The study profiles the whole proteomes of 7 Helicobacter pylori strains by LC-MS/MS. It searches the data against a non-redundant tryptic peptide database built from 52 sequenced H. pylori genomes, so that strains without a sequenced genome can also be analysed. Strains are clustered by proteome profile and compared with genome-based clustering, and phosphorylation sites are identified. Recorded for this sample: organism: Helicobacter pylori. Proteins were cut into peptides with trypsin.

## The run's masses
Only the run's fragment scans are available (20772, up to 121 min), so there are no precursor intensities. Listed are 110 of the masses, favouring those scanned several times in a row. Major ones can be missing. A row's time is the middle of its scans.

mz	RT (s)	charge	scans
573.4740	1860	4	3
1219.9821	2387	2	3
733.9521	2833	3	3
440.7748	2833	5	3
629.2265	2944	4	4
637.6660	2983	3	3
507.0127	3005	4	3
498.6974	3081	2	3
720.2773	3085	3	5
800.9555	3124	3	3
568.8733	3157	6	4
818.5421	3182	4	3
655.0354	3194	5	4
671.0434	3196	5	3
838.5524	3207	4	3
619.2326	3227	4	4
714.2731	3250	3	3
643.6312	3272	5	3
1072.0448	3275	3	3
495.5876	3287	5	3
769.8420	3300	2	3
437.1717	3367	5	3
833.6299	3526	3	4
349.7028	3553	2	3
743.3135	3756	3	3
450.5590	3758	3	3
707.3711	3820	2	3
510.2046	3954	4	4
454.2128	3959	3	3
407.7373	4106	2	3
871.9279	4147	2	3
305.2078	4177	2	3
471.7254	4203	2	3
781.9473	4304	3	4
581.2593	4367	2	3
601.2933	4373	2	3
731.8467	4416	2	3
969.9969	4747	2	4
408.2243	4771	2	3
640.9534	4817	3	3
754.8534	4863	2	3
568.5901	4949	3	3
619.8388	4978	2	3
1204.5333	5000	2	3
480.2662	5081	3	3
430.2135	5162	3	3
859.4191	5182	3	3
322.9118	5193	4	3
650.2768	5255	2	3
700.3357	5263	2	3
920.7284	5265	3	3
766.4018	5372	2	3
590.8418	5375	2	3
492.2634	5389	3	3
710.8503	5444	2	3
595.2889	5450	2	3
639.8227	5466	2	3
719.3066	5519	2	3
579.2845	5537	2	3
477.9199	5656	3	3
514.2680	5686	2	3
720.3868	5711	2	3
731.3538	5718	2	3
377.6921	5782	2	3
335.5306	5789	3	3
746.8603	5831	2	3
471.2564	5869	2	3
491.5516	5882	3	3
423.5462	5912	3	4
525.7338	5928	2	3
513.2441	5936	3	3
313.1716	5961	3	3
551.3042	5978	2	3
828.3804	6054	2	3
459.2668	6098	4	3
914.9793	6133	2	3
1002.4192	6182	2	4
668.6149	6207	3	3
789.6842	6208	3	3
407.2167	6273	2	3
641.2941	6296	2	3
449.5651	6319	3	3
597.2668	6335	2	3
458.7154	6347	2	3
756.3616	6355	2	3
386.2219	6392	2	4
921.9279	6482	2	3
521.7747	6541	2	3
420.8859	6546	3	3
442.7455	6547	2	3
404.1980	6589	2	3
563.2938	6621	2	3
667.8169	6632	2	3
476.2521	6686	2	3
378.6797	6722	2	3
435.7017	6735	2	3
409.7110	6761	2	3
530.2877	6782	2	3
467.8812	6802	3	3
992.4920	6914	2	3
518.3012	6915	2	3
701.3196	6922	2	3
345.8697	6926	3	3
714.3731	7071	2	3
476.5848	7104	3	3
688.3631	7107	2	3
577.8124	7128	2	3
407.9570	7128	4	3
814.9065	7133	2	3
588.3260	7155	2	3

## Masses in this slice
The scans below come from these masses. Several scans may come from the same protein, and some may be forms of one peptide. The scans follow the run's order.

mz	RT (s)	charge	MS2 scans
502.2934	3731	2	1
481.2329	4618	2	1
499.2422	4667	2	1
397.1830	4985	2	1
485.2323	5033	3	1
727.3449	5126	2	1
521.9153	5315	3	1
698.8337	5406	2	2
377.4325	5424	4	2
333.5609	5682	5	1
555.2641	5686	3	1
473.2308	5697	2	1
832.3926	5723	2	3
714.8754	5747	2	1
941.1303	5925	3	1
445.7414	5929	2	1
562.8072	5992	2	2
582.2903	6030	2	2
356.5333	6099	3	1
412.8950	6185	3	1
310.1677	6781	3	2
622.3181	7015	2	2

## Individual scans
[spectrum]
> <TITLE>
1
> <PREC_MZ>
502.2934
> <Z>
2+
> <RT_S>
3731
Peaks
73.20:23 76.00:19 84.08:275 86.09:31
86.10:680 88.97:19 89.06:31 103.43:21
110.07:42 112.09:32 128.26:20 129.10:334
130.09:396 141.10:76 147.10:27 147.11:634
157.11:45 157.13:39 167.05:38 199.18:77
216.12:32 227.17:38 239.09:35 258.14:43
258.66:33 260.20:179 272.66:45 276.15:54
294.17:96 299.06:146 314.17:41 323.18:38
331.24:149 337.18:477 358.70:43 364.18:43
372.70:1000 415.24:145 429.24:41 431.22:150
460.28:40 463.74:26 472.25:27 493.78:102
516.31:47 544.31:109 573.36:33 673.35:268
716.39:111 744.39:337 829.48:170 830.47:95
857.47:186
Potential peptides:
1) RHHLEAIK (confidence 99%)
Peak annotations: imm. K-NH3 (84.08), imm. L/I (86.10), imm. H (110.07), imm. R-NH3 (112.09), y1-H2O (129.10), y1-NH3 (130.09), y1 (147.11), y2 (260.20), b4++ (272.66), b2-H2O (276.15), b2 (294.17), int LEA (314.17), y3 (331.24), b5++ (337.18), b6-NH3++ (364.18), b6++ (372.70), y7-H2O++ (415.24), b7++ (429.24), b3 (431.22), y4 (460.28), precursor-NH3++ (493.78), a4 (516.31), b4 (544.31), y5 (573.36), b5 (673.35), a6 (716.39), b6 (744.39), b7 (857.47)

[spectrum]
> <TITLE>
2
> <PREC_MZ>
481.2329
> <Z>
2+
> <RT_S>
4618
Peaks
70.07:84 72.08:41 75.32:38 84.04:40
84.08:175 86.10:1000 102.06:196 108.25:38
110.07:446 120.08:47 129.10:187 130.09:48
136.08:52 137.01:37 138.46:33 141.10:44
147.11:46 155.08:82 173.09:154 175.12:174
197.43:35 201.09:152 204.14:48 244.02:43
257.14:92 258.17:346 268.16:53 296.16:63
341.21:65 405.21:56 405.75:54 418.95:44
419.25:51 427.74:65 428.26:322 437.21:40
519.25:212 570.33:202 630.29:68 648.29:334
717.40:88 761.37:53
Potential peptides:
1) EAIENTER (confidence 90%)
Peak annotations: imm. E-H2O (84.04), imm. L/I (86.10), a1 (102.06), a2 (173.09), y1 (175.12), b2 (201.09), b3-H2O (296.16), y3 (405.21), y4 (519.25), y5-H2O (630.29), y5 (648.29), y6 (761.37)

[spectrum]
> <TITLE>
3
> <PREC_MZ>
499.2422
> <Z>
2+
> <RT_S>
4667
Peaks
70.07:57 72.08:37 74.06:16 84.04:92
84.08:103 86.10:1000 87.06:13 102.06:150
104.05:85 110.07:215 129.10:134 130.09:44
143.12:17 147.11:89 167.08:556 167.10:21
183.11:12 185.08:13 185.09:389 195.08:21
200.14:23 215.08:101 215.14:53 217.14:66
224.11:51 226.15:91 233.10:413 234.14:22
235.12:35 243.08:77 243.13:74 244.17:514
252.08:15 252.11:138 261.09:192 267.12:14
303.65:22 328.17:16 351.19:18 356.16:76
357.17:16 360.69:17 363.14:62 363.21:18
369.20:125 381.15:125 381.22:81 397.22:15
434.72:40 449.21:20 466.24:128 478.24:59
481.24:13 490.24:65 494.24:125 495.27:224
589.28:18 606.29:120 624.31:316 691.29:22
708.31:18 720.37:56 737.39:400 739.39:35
Potential peptides:
1) EMLENHPK (confidence 99%)
Peak annotations: imm. P (70.07), imm. E-H2O (84.04), imm. K-NH3 (84.08), imm. L/I (86.10), imm. N (87.06), a1 (102.06), imm. M (104.05), imm. H (110.07), y1-H2O (129.10), y1-NH3 (130.09), y1 (147.11), int LE-CO (215.14), int NH-CO (224.11), y2-H2O (226.15), a2 (233.10), int HP (235.12), b2-H2O (243.08), int LE (243.13), y2 (244.17), int NH (252.11), b2 (261.09), y5-H2O++ (303.65), b3-H2O (356.16), y6-NH3++ (360.69), int ENH-H2O (363.14), y3-H2O (363.21), y6++ (369.20), int ENH (381.15), y3 (381.22), y7++ (434.72), y4-NH3 (478.24), precursor-H2O++ (490.24), int LENH (494.24), y4 (495.27), y5-H2O (606.29), y5 (624.31), y6-NH3 (720.37), y6 (737.39)

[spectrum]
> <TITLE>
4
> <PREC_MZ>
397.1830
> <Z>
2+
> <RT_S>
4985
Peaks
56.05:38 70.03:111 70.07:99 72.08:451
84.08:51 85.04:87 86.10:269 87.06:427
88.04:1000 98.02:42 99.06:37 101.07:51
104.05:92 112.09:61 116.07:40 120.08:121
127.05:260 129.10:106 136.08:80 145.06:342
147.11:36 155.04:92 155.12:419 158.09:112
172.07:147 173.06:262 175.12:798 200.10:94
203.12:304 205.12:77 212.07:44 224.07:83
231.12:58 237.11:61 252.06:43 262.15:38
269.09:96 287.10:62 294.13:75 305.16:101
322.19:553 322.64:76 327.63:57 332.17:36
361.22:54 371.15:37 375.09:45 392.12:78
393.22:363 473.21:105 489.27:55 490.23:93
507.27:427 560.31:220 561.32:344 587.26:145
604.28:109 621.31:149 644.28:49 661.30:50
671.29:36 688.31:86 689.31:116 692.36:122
Potential peptides:
1) DGNNAFR (confidence 99%)
Peak annotations: imm. N (87.06), a1 (88.04), imm. R-NH3 (112.09), imm. F (120.08), a2 (145.06), b2-H2O (155.04), y1-NH3 (158.09), int GN (172.07), b2 (173.06), y1 (175.12), b3-H2O (269.09), b3 (287.10), y2-NH3 (305.16), y2 (322.19), y3 (393.22), y4 (507.27), y5-NH3 (604.28), y5 (621.31), y6-NH3 (661.30)

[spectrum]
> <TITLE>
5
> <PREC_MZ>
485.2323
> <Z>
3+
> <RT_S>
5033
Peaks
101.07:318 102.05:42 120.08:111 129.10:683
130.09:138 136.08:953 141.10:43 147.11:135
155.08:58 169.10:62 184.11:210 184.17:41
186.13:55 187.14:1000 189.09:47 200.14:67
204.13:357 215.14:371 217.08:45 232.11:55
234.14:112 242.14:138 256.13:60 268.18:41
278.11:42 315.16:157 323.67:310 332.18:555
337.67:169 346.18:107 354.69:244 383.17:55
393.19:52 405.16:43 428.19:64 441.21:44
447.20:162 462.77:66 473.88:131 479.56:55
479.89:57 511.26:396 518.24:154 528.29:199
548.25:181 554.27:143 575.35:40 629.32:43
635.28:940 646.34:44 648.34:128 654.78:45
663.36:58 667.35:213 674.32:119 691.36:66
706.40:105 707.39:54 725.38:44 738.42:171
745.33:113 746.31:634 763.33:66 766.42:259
Potential peptides:
1) KRENYQSTH(cam)SF (confidence 70%)
2) another sequence or form (confidence 30%)
Peak annotations: imm. Q (101.07), imm. E (102.05), imm. F (120.08), imm. Y (136.08), b4-NH3++ (256.13), b2-NH3 (268.18), b5-NH3++ (337.67), b5++ (346.18), int STH(cam) (383.17), y3 (447.20), precursor-NH3+++ (479.56), precursor-NH3+++ M+1 (479.89), b4-NH3 (511.26), b4 (528.29), y4 (548.25), y5 (635.28), y10-NH3++ (654.78), a5 (663.36), b5-NH3 (674.32), b5 (691.36), y6-H2O (745.33), y6-NH3 (746.31), y6 (763.33)

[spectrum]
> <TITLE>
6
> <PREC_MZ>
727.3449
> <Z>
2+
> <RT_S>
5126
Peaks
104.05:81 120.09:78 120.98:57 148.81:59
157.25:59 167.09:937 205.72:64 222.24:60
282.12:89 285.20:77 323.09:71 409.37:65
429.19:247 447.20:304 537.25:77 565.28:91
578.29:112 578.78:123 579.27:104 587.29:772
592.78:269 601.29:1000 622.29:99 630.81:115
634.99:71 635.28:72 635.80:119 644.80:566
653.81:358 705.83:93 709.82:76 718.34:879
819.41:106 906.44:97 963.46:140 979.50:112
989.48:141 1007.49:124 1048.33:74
Potential peptides:
1) KRENYQSTH(cam)SF (confidence 90%)
Peak annotations: int H(cam)S (282.12), b2 (285.20), y3-H2O (429.19), y3 (447.20), b9-NH3++ (592.78), b9++ (601.29), y5 (635.28), b10-H2O++ (635.80), b10++ (644.80), precursor-H2O++ (718.34), b6 (819.41), b7 (906.44), a8 (979.50), b8-H2O (989.48), b8 (1007.49)

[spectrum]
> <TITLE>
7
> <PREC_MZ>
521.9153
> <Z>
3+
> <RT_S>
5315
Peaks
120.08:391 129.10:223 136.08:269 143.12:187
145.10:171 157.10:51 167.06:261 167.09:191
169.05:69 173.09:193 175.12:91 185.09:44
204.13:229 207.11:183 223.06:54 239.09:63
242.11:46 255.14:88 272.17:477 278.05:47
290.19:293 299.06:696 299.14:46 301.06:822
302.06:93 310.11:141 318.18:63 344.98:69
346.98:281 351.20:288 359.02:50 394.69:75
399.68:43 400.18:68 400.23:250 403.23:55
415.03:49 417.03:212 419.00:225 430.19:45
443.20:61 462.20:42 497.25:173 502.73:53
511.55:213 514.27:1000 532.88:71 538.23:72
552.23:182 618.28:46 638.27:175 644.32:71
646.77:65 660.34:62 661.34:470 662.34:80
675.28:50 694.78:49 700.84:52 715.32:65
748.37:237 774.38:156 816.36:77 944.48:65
Potential peptides:
1) YKH(cam)DGGTSFNQPR (confidence 30%)
2) (cam)-YKHDGGTSFNQPR (confidence 20%)
3) YK(cam)HDGGTSFNQPR (confidence 15%)
4) YKHD(cam)GGTSFNQPR (confidence 5%)
5) another sequence or form (confidence 30%)
Peak annotations under the best match: imm. F (120.08), imm. Y (136.08), y1 (175.12), y2-NH3 (255.14), y2 (272.17), b7-H2O++ (399.68), y3 (400.23), b8-H2O++ (443.20), y4-NH3 (497.25), y4 (514.27), b11-NH3++ (638.27), y5-NH3 (644.32), y5 (661.34), y12++ (700.84), y6 (748.37), b7 (816.36)

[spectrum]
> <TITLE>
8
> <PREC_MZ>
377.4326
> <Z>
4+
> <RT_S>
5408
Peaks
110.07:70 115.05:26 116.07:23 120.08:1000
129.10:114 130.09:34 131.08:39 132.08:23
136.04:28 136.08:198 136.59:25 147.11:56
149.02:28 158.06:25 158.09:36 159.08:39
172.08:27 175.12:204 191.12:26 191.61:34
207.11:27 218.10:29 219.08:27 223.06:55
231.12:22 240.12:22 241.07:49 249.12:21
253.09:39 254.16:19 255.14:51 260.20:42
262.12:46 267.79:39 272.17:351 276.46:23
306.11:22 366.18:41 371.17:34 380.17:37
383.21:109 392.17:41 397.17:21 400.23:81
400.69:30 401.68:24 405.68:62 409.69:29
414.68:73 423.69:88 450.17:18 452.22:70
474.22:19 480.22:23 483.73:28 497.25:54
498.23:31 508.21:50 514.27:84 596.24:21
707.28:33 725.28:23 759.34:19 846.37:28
Potential peptides:
1) YKHDGGTSFNQPR (confidence 99%)
Peak annotations: imm. H (110.07), int GG (115.05), imm. F (120.08), int GT-CO (131.08), imm. Y (136.08), y2++ (136.59), y1-NH3 (158.09), int GT (159.08), y1 (175.12), int HD (253.09), y2-H2O (254.16), y2-NH3 (255.14), int FN (262.12), y2 (272.17), y6-NH3++ (366.18), b7-H2O++ (371.17), b7++ (380.17), y3-NH3 (383.21), y3 (400.23), b8-H2O++ (414.68), b8++ (423.69), y4-NH3 (497.25), y4 (514.27), b7 (759.34), b8 (846.37)

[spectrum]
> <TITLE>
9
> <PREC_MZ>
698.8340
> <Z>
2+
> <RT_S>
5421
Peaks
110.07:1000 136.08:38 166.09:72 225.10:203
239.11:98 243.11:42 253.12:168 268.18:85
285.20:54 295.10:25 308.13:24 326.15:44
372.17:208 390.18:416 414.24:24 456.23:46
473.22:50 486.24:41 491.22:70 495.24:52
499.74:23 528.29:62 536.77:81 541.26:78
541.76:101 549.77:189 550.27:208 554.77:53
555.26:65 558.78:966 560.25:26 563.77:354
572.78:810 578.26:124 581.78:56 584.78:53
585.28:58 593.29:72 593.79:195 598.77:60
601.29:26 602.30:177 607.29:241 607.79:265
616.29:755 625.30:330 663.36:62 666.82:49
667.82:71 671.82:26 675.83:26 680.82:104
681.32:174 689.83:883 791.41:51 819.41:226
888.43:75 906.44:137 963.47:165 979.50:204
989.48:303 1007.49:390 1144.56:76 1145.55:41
Compared with scan 6, the neutral mass is about 57.02 Da lighter. Recurring here: that scan's b2, b6, b7 and b8. Moved by the same mass, divided by the ion's charge: that scan's b9++ to 572.78, b10++ to 616.29, y3 to 390.18, y5 to 578.26.
Potential peptides:
1) KRENYQSTHSF (confidence 99%)
Peak annotations: imm. H (110.07), imm. Y (136.08), y1 (166.09), int HS (225.10), int TH (239.11), y2 (253.12), b2-NH3 (268.18), b2 (285.20), int STH-H2O (308.13), int STH (326.15), y3-H2O (372.17), y3 (390.18), b3 (414.24), y4 (491.22), b8-H2O++ (495.24), b4 (528.29), y5-H2O (560.25), b9-H2O++ (563.77), b9++ (572.78), y5 (578.26), b10-H2O++ (607.29), b10-NH3++ (607.79), b10++ (616.29), precursor-H2O++ (689.83), a6 (791.41), b6 (819.41), b7-H2O (888.43), b7 (906.44), a8 (979.50), b8-H2O (989.48), b8 (1007.49)

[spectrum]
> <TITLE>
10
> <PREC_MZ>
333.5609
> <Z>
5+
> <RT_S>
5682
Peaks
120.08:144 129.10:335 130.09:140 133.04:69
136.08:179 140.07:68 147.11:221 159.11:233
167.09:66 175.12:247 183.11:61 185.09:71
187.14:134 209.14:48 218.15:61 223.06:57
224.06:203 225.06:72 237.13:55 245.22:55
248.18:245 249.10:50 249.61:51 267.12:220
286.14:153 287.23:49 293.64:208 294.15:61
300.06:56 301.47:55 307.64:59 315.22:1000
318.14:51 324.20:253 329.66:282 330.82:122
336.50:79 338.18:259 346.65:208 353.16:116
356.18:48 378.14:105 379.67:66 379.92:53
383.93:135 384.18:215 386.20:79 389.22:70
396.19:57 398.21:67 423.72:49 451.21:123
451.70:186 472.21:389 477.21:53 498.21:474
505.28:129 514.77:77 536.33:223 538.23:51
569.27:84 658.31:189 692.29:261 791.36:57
Potential peptides:
1) IEEHVHQVGHC(cam)YR (confidence 99%)
Peak annotations: imm. C(cam) (133.04), imm. Y (136.08), y1 (175.12), y3++ (249.61), y4++ (318.14), y2 (338.18), y5++ (346.65), y6++ (396.19), y7-NH3++ (451.70), y3 (498.21), y5 (692.29), y6 (791.36)

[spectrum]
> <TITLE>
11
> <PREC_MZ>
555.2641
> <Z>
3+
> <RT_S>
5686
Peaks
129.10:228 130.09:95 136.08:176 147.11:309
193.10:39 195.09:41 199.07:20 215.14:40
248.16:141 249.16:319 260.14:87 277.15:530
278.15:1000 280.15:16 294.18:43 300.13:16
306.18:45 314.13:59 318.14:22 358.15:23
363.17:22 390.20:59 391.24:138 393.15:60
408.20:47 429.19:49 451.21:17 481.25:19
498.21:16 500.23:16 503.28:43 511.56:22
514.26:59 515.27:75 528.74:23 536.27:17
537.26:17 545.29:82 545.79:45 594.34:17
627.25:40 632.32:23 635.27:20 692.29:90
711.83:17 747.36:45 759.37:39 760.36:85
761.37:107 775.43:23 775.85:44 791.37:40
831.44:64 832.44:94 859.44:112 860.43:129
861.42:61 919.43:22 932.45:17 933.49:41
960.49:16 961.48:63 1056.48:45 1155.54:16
Same neutral mass as scan 10, at another charge and at about the same time. Recurring here: scan 10's y3, y4++, y5 and y6.
Potential peptides:
1) IEEHVHQVGHC(cam)YR (confidence 90%)
Peak annotations: imm. Y (136.08), a2 (215.14), y4++ (318.14), y3 (498.21), b9++ (515.27), y8++ (528.74), y4 (635.27), y5 (692.29), y12++ (775.85), y6 (791.37), y8 (1056.48), y9 (1155.54)

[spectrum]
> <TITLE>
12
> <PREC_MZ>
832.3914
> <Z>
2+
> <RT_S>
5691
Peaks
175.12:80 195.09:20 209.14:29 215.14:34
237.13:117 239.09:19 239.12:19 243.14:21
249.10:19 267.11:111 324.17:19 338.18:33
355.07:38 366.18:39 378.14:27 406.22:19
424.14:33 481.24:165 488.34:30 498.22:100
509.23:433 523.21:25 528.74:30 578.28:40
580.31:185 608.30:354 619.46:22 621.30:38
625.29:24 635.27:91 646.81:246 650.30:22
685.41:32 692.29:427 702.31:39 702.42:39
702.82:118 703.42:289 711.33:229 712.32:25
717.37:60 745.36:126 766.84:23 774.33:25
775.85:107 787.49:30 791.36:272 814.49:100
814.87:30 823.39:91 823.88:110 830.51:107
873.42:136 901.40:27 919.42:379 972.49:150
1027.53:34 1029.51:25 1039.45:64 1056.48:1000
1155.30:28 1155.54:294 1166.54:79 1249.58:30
The same neutral mass as scan 10, in a different charge state and at about the same time. Recurring here: that scan's y1, y2, y3, y5 and y6.
Potential peptides:
1) IEEHVHQVGHC(cam)YR (confidence 99%)
Peak annotations: y1 (175.12), int GH (195.09), int HV-CO (209.14), a2 (215.14), int HV (237.13), int EH-CO (239.12), b2 (243.14), int EH-H2O (249.10), int EH (267.11), y2 (338.18), int EHV (366.18), a4 (481.24), y3 (498.22), b4 (509.23), y8++ (528.74), y9++ (578.28), a5 (580.31), b5 (608.30), y4 (635.27), y10++ (646.81), y5 (692.29), y11-NH3++ (702.82), y11++ (711.33), a6 (717.37), b6 (745.36), y12-H2O++ (766.84), y6-NH3 (774.33), y12++ (775.85), y6 (791.36), precursor-H2O++ (823.39), precursor-NH3++ (823.88), b7 (873.42), y7 (919.42), b8 (972.49), b9 (1029.51), y8-NH3 (1039.45), y8 (1056.48), y9 (1155.54)

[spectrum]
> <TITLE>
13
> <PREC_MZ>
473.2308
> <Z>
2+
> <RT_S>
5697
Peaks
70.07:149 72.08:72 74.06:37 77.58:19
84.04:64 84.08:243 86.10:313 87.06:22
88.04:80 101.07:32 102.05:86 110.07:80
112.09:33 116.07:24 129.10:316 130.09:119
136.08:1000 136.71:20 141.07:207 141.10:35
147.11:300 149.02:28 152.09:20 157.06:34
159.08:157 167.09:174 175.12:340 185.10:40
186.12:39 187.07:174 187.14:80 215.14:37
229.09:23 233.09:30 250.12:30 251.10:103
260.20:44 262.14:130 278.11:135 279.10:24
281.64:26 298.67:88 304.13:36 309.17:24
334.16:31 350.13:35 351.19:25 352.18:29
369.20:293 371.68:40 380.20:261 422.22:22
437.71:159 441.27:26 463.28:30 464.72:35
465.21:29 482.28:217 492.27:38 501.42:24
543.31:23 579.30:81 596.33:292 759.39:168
Potential peptides:
1) ADYNIH(cam)R (confidence 90%)
Peak annotations: imm. L/I (86.10), imm. N (87.06), imm. D (88.04), imm. H (110.07), imm. R-NH3 (112.09), imm. Y (136.08), a2 (159.08), y1 (175.12), b2 (187.07), int YN-CO (250.12), int DY-CO (251.10), int YN (278.11), int DY (279.10), y4++ (298.67), b3 (350.13), y2-H2O (351.19), y2-NH3 (352.18), y2 (369.20), y5-NH3++ (371.68), y5++ (380.20), int NIH(cam) (422.22), y6++ (437.71), precursor-NH3++ (464.72), y3 (482.28), y4-NH3 (579.30), y4 (596.33), y5 (759.39)

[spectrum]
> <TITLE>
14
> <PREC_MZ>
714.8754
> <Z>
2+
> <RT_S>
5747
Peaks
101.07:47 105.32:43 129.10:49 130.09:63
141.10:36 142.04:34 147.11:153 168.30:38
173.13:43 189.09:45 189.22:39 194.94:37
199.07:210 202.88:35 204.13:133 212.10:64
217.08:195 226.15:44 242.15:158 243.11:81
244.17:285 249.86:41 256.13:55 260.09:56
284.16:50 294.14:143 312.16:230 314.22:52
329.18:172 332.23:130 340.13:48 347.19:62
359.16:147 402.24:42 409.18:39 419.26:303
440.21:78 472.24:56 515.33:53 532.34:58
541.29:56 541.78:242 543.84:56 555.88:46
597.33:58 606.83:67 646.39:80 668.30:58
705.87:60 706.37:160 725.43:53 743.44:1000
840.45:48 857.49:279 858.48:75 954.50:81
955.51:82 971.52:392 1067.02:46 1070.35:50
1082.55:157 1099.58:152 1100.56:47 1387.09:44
Potential peptides:
1) ESLQNNPNLSK(cam)K (confidence 75%)
2) another sequence or form (confidence 25%)
Peak annotations: imm. Q (101.07), y1-H2O (129.10), y1-NH3 (130.09), y1 (147.11), a2 (189.09), b2-H2O (199.07), int NP (212.10), b2 (217.08), int LQ (242.15), int QN (243.11), b3-H2O (312.16), y2-H2O (314.22), int SLQ (329.18), y2 (332.23), y3 (419.26), b4-H2O (440.21), y4 (532.34), y9-H2O++ (541.29), y9-NH3++ (541.78), int PNLSK(cam) (597.33), y10++ (606.83), y5 (646.39), b6-H2O (668.30), precursor-H2O++ (705.87), precursor-NH3++ (706.37), y6-H2O (725.43), y6 (743.44), y7-NH3 (840.45), y7 (857.49), y8-NH3 (954.50), y8-NH3 M+1 (955.51), y8 (971.52), y9-NH3 (1082.55), y9 (1099.58)

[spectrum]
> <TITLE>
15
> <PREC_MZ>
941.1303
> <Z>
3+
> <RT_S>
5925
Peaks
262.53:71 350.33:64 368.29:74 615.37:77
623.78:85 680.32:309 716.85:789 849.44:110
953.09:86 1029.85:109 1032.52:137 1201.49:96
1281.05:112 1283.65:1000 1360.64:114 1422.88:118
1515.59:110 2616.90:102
Potential peptides: not identified

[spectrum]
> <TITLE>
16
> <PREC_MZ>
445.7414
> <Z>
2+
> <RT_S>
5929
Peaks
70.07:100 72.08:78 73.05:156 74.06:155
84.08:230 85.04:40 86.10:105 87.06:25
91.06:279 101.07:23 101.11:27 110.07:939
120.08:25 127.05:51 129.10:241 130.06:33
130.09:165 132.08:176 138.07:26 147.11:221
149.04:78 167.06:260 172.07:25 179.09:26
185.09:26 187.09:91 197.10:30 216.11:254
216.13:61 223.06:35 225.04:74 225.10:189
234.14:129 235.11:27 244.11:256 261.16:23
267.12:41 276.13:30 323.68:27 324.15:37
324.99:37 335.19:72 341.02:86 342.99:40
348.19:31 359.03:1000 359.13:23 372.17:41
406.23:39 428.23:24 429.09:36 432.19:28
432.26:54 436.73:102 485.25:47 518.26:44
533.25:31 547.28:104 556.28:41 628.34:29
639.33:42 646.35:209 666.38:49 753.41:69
Potential peptides:
1) HSFLATSK (confidence 99%)
Peak annotations: imm. T (74.06), imm. K-NH3 (84.08), imm. L/I (86.10), imm. K (101.11), imm. H (110.07), imm. F (120.08), y1-H2O (129.10), y1-NH3 (130.09), y1 (147.11), a2 (197.10), y2-H2O (216.13), b2 (225.10), y2 (234.14), y3 (335.19), int SFL (348.19), b3 (372.17), y4 (406.23), precursor-H2O++ (436.73), b4 (485.25), b5 (556.28), b6-H2O (639.33), y6 (666.38), y7 (753.41)

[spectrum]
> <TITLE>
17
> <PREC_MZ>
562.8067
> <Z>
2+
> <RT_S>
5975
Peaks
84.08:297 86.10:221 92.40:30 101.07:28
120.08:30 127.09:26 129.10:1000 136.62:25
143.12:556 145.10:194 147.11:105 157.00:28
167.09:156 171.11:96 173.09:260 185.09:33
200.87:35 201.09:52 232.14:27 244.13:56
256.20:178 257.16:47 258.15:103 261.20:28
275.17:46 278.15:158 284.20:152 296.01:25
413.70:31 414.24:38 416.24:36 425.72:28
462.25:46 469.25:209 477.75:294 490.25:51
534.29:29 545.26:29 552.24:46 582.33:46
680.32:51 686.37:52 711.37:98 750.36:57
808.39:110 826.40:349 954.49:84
Potential peptides:
1) GLKDELH(cam)QK (confidence 75%)
2) another sequence or form (confidence 25%)
Peak annotations: imm. K-NH3 (84.08), imm. L/I (86.10), imm. Q (101.07), y1-H2O (129.10), a2 (143.12), y1 (147.11), b2 (171.11), int KD (244.13), y2-H2O (257.16), y2-NH3 (258.15), y2 (275.17), y6++ (413.70), b4 (414.24), b7++ (425.72), y3 (469.25), y7++ (477.75), y8++ (534.29), int DELH(cam) (552.24), y4 (582.33), y5 (711.37), y6-H2O (808.39), y6 (826.40), y7 (954.49)

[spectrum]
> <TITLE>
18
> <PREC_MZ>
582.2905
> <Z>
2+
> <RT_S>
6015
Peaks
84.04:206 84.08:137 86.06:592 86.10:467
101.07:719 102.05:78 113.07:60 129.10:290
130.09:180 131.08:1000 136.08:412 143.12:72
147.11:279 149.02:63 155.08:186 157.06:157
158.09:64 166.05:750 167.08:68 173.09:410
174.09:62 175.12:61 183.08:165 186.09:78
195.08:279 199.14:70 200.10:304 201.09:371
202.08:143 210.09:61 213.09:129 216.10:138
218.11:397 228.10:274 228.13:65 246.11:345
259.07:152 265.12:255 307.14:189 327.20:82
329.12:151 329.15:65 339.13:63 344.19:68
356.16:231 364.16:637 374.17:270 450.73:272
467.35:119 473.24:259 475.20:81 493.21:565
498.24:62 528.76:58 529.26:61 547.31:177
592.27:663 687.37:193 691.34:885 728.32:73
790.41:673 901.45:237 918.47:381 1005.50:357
Potential peptides:
1) (cam)-TSQVVVEGC(cam)K (confidence 80%)
2) another sequence or form (confidence 20%)
Peak annotations: imm. E-H2O (84.04), imm. K-NH3 (84.08), imm. Q (101.07), imm. E (102.05), y1-H2O (129.10), y1-NH3 (130.09), a1 (131.08), y1 (147.11), int VV (199.14), int SQ (216.10), a2 (218.11), b2-H2O (228.10), int QV (228.13), b2 (246.11), y2 (307.14), int QVV (327.20), b3-H2O (356.16), y3 (364.16), b3 (374.17), y8-H2O++ (450.73), b4 (473.24), y4-H2O (475.20), y4 (493.21), y5 (592.27), y6 (691.34), y7 (790.41), y8-NH3 (901.45), y8 (918.47), y9 (1005.50)

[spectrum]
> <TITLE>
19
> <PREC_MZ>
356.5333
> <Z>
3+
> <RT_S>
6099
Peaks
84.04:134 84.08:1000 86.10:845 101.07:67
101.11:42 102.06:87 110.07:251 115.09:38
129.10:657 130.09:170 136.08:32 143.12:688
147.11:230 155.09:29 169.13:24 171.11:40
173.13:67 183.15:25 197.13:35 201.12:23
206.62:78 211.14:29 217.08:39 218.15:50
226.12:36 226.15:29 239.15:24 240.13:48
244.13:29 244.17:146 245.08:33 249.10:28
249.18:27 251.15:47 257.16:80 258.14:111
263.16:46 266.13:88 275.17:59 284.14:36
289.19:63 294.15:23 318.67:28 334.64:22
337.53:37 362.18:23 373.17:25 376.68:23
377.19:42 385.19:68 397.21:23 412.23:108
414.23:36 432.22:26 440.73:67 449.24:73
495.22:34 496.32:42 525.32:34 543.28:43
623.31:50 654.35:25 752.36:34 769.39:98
Potential peptides:
1) GLKDELHQK (confidence 99%)
Peak annotations: imm. E-H2O (84.04), imm. K-NH3 (84.08), imm. L/I (86.10), imm. Q (101.07), imm. K (101.11), imm. E (102.06), imm. H (110.07), y1-H2O (129.10), y1-NH3 (130.09), a2 (143.12), y1 (147.11), b2 (171.11), y3++ (206.62), int DE-CO (217.08), int KD (244.13), int DE (245.08), int LH (251.15), y2-H2O (257.16), y2-NH3 (258.14), y4++ (263.16), int HQ (266.13), y2 (275.17), y5-H2O++ (318.67), y8+++ (337.53), y6-NH3++ (376.68), y6++ (385.19), b7++ (397.21), y3 (412.23), b4 (414.23), y7-NH3++ (440.73), y7++ (449.24), int DELH (495.22), y4 (525.32), b5 (543.28), y6-NH3 (752.36), y6 (769.39)

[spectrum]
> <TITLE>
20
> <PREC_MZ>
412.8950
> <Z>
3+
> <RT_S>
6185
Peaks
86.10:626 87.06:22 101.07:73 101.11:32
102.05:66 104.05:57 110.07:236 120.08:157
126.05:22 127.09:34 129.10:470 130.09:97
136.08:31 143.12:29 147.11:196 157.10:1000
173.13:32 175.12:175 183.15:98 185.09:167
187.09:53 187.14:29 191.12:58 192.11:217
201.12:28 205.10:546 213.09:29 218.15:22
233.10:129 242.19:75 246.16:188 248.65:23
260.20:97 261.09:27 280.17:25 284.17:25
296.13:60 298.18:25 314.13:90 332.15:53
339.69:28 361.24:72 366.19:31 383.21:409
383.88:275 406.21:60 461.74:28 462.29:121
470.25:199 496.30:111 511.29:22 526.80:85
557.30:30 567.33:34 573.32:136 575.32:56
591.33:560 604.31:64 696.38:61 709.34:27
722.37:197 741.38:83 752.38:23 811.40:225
Potential peptides:
1) SPLKDEAIHAR (confidence 99%)
Peak annotations: imm. L/I (86.10), imm. K (101.11), imm. E (102.05), imm. H (110.07), a2 (157.10), y1 (175.12), b2 (185.09), y3++ (192.11), int LK (242.19), y2 (246.16), y4++ (248.65), b3-H2O (280.17), y5++ (284.17), b3 (298.18), y6-H2O++ (339.69), y3-NH3 (366.19), y3 (383.21), y10+++ (383.88), y7++ (406.21), y8-NH3++ (461.74), y8++ (470.25), y4 (496.30), y9++ (526.80), y5 (567.33), y10++ (575.32), y6 (696.38), b7 (741.38), y7 (811.40)

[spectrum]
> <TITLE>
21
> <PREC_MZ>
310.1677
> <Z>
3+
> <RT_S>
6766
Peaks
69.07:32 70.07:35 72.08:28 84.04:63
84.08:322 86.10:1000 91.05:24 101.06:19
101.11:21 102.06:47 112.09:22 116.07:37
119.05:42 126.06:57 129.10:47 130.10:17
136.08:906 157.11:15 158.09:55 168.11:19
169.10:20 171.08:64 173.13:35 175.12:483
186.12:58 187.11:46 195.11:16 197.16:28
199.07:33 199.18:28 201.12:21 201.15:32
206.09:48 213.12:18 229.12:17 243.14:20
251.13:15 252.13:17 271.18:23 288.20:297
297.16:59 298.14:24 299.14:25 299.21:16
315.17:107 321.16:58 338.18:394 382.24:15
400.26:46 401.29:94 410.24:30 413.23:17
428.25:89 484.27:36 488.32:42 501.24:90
Potential peptides:
1) KGELYYR (confidence 98%)
Peak annotations: imm. E-H2O (84.04), imm. K-NH3 (84.08), imm. L/I (86.10), a1 (101.11), imm. E (102.06), imm. R-NH3 (112.09), imm. Y (136.08), y1-H2O (157.11), y1-NH3 (158.09), b2-H2O (168.11), b2-NH3 (169.10), y1 (175.12), b2 (186.12), int EL (243.14), y3++ (251.13), b3-H2O (297.16), b3-NH3 (298.14), b3 (315.17), y2-NH3 (321.16), y2 (338.18), a4 (400.26), b4-H2O (410.24), b4 (428.25), y3 (501.24)

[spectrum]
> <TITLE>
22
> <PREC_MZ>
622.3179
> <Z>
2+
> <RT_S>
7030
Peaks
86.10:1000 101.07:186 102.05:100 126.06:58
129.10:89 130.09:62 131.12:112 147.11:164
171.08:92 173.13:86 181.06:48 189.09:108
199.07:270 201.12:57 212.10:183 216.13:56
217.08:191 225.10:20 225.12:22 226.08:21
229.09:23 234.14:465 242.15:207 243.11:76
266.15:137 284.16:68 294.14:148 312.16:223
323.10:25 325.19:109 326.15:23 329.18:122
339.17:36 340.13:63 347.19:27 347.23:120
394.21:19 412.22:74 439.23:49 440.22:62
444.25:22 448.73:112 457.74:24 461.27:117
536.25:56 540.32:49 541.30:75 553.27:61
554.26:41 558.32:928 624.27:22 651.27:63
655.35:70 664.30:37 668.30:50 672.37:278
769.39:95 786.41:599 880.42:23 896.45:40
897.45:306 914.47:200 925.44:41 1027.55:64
Potential peptides:
1) ESLQNNPNLSK (confidence 99%)
Peak annotations: imm. L/I (86.10), imm. Q (101.07), a1 (102.05), y1-H2O (129.10), y1-NH3 (130.09), y1 (147.11), int SL-CO (173.13), a2 (189.09), b2-H2O (199.07), int SL (201.12), int NP (212.10), y2-H2O (216.13), b2 (217.08), int NN (229.09), y2 (234.14), int LQ (242.15), int QN (243.11), b3-H2O (312.16), int PNL (325.19), int NNP (326.15), int SLQ (329.18), y3 (347.23), int PNLS (412.22), int NPNL (439.23), b4-H2O (440.22), y4-NH3 (444.25), y8-H2O++ (448.73), y8++ (457.74), y4 (461.27), y5-H2O (540.32), y5-NH3 (541.30), y5 (558.32), y6-NH3 (655.35), b6-H2O (668.30), y6 (672.37), y7-NH3 (769.39), y7 (786.41), y8-H2O (896.45), y8-NH3 (897.45), y8 (914.47), y9 (1027.55)

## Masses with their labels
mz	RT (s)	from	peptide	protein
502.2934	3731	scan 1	RHHLEAIK	a variant or close relative of valS
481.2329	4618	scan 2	EAIENTER	valS
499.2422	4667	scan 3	EMLENHPK	HP_0415 (or a close relative)
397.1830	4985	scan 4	DGNNAFR	Heme transporter BhuA (A0AAD1DAA1)
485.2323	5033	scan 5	KRENYQSTH(cam)SF (uncertain)	hypB, if the peptide is right
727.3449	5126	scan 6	KRENYQSTH(cam)SF	hypB
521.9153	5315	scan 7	YKH(cam)DGGTSFNQPR (only a guess)	Heme transporter BhuA (A0AAD1DAA1), if the peptide is right
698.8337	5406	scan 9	KRENYQSTHSF	hypB
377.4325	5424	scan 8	YKHDGGTSFNQPR	Heme transporter BhuA (A0AAD1DAA1)
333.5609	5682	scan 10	IEEHVHQVGHC(cam)YR	a variant or close relative of valS
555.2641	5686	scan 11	IEEHVHQVGHC(cam)YR	a variant or close relative of valS
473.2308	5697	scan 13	ADYNIH(cam)R	a variant or close relative of Heme transporter BhuA (A0AAD1DAA1)
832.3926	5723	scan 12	IEEHVHQVGHC(cam)YR	a variant or close relative of valS
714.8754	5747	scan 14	ESLQNNPNLSK(cam)K (uncertain)	hypB, if the peptide is right
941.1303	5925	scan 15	unassigned	-
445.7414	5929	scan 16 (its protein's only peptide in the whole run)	HSFLATSK	Sigma-54-dependent Fis family transcriptional regulator (A0AB37V1Y5) (rests on one peptide)
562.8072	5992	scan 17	GLKDELH(cam)QK (uncertain)	gltA, if the peptide is right
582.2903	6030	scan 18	(cam)-TSQVVVEGC(cam)K (uncertain)	rplX, if the peptide is right
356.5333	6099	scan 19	GLKDELHQK	gltA
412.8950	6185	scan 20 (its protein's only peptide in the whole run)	SPLKDEAIHAR	DNA polymerase III subunit delta (A0AAE7P4V7) (rests on one peptide)
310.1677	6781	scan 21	KGELYYR	gltA
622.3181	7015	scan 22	ESLQNNPNLSK	hypB

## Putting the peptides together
- Scans 1, 2, 10, 11 and 12: 3 peptides of Valine--tRNA ligase (valS, P56000) or of its close relatives.
- Scans 4, 8 and 13: 3 peptides of Heme transporter BhuA (bhuA_1, A0AAD1DAA1) or of its close relatives. Scan 7 may belong here too.
- Scans 6, 9 and 22: 2 peptides of Hydrogenase/urease maturation factor HypB (hypB, Q9ZKU8). These scans cover residues 7-17 and 232-242 of its 242 residues. Scans 5 and 14 may belong here too.
- Scans 19 and 21: 2 peptides of Citrate synthase (gltA, P56062). These scans cover residues 63-69 and 329-337 of its 426 residues. Scan 17 may belong here too.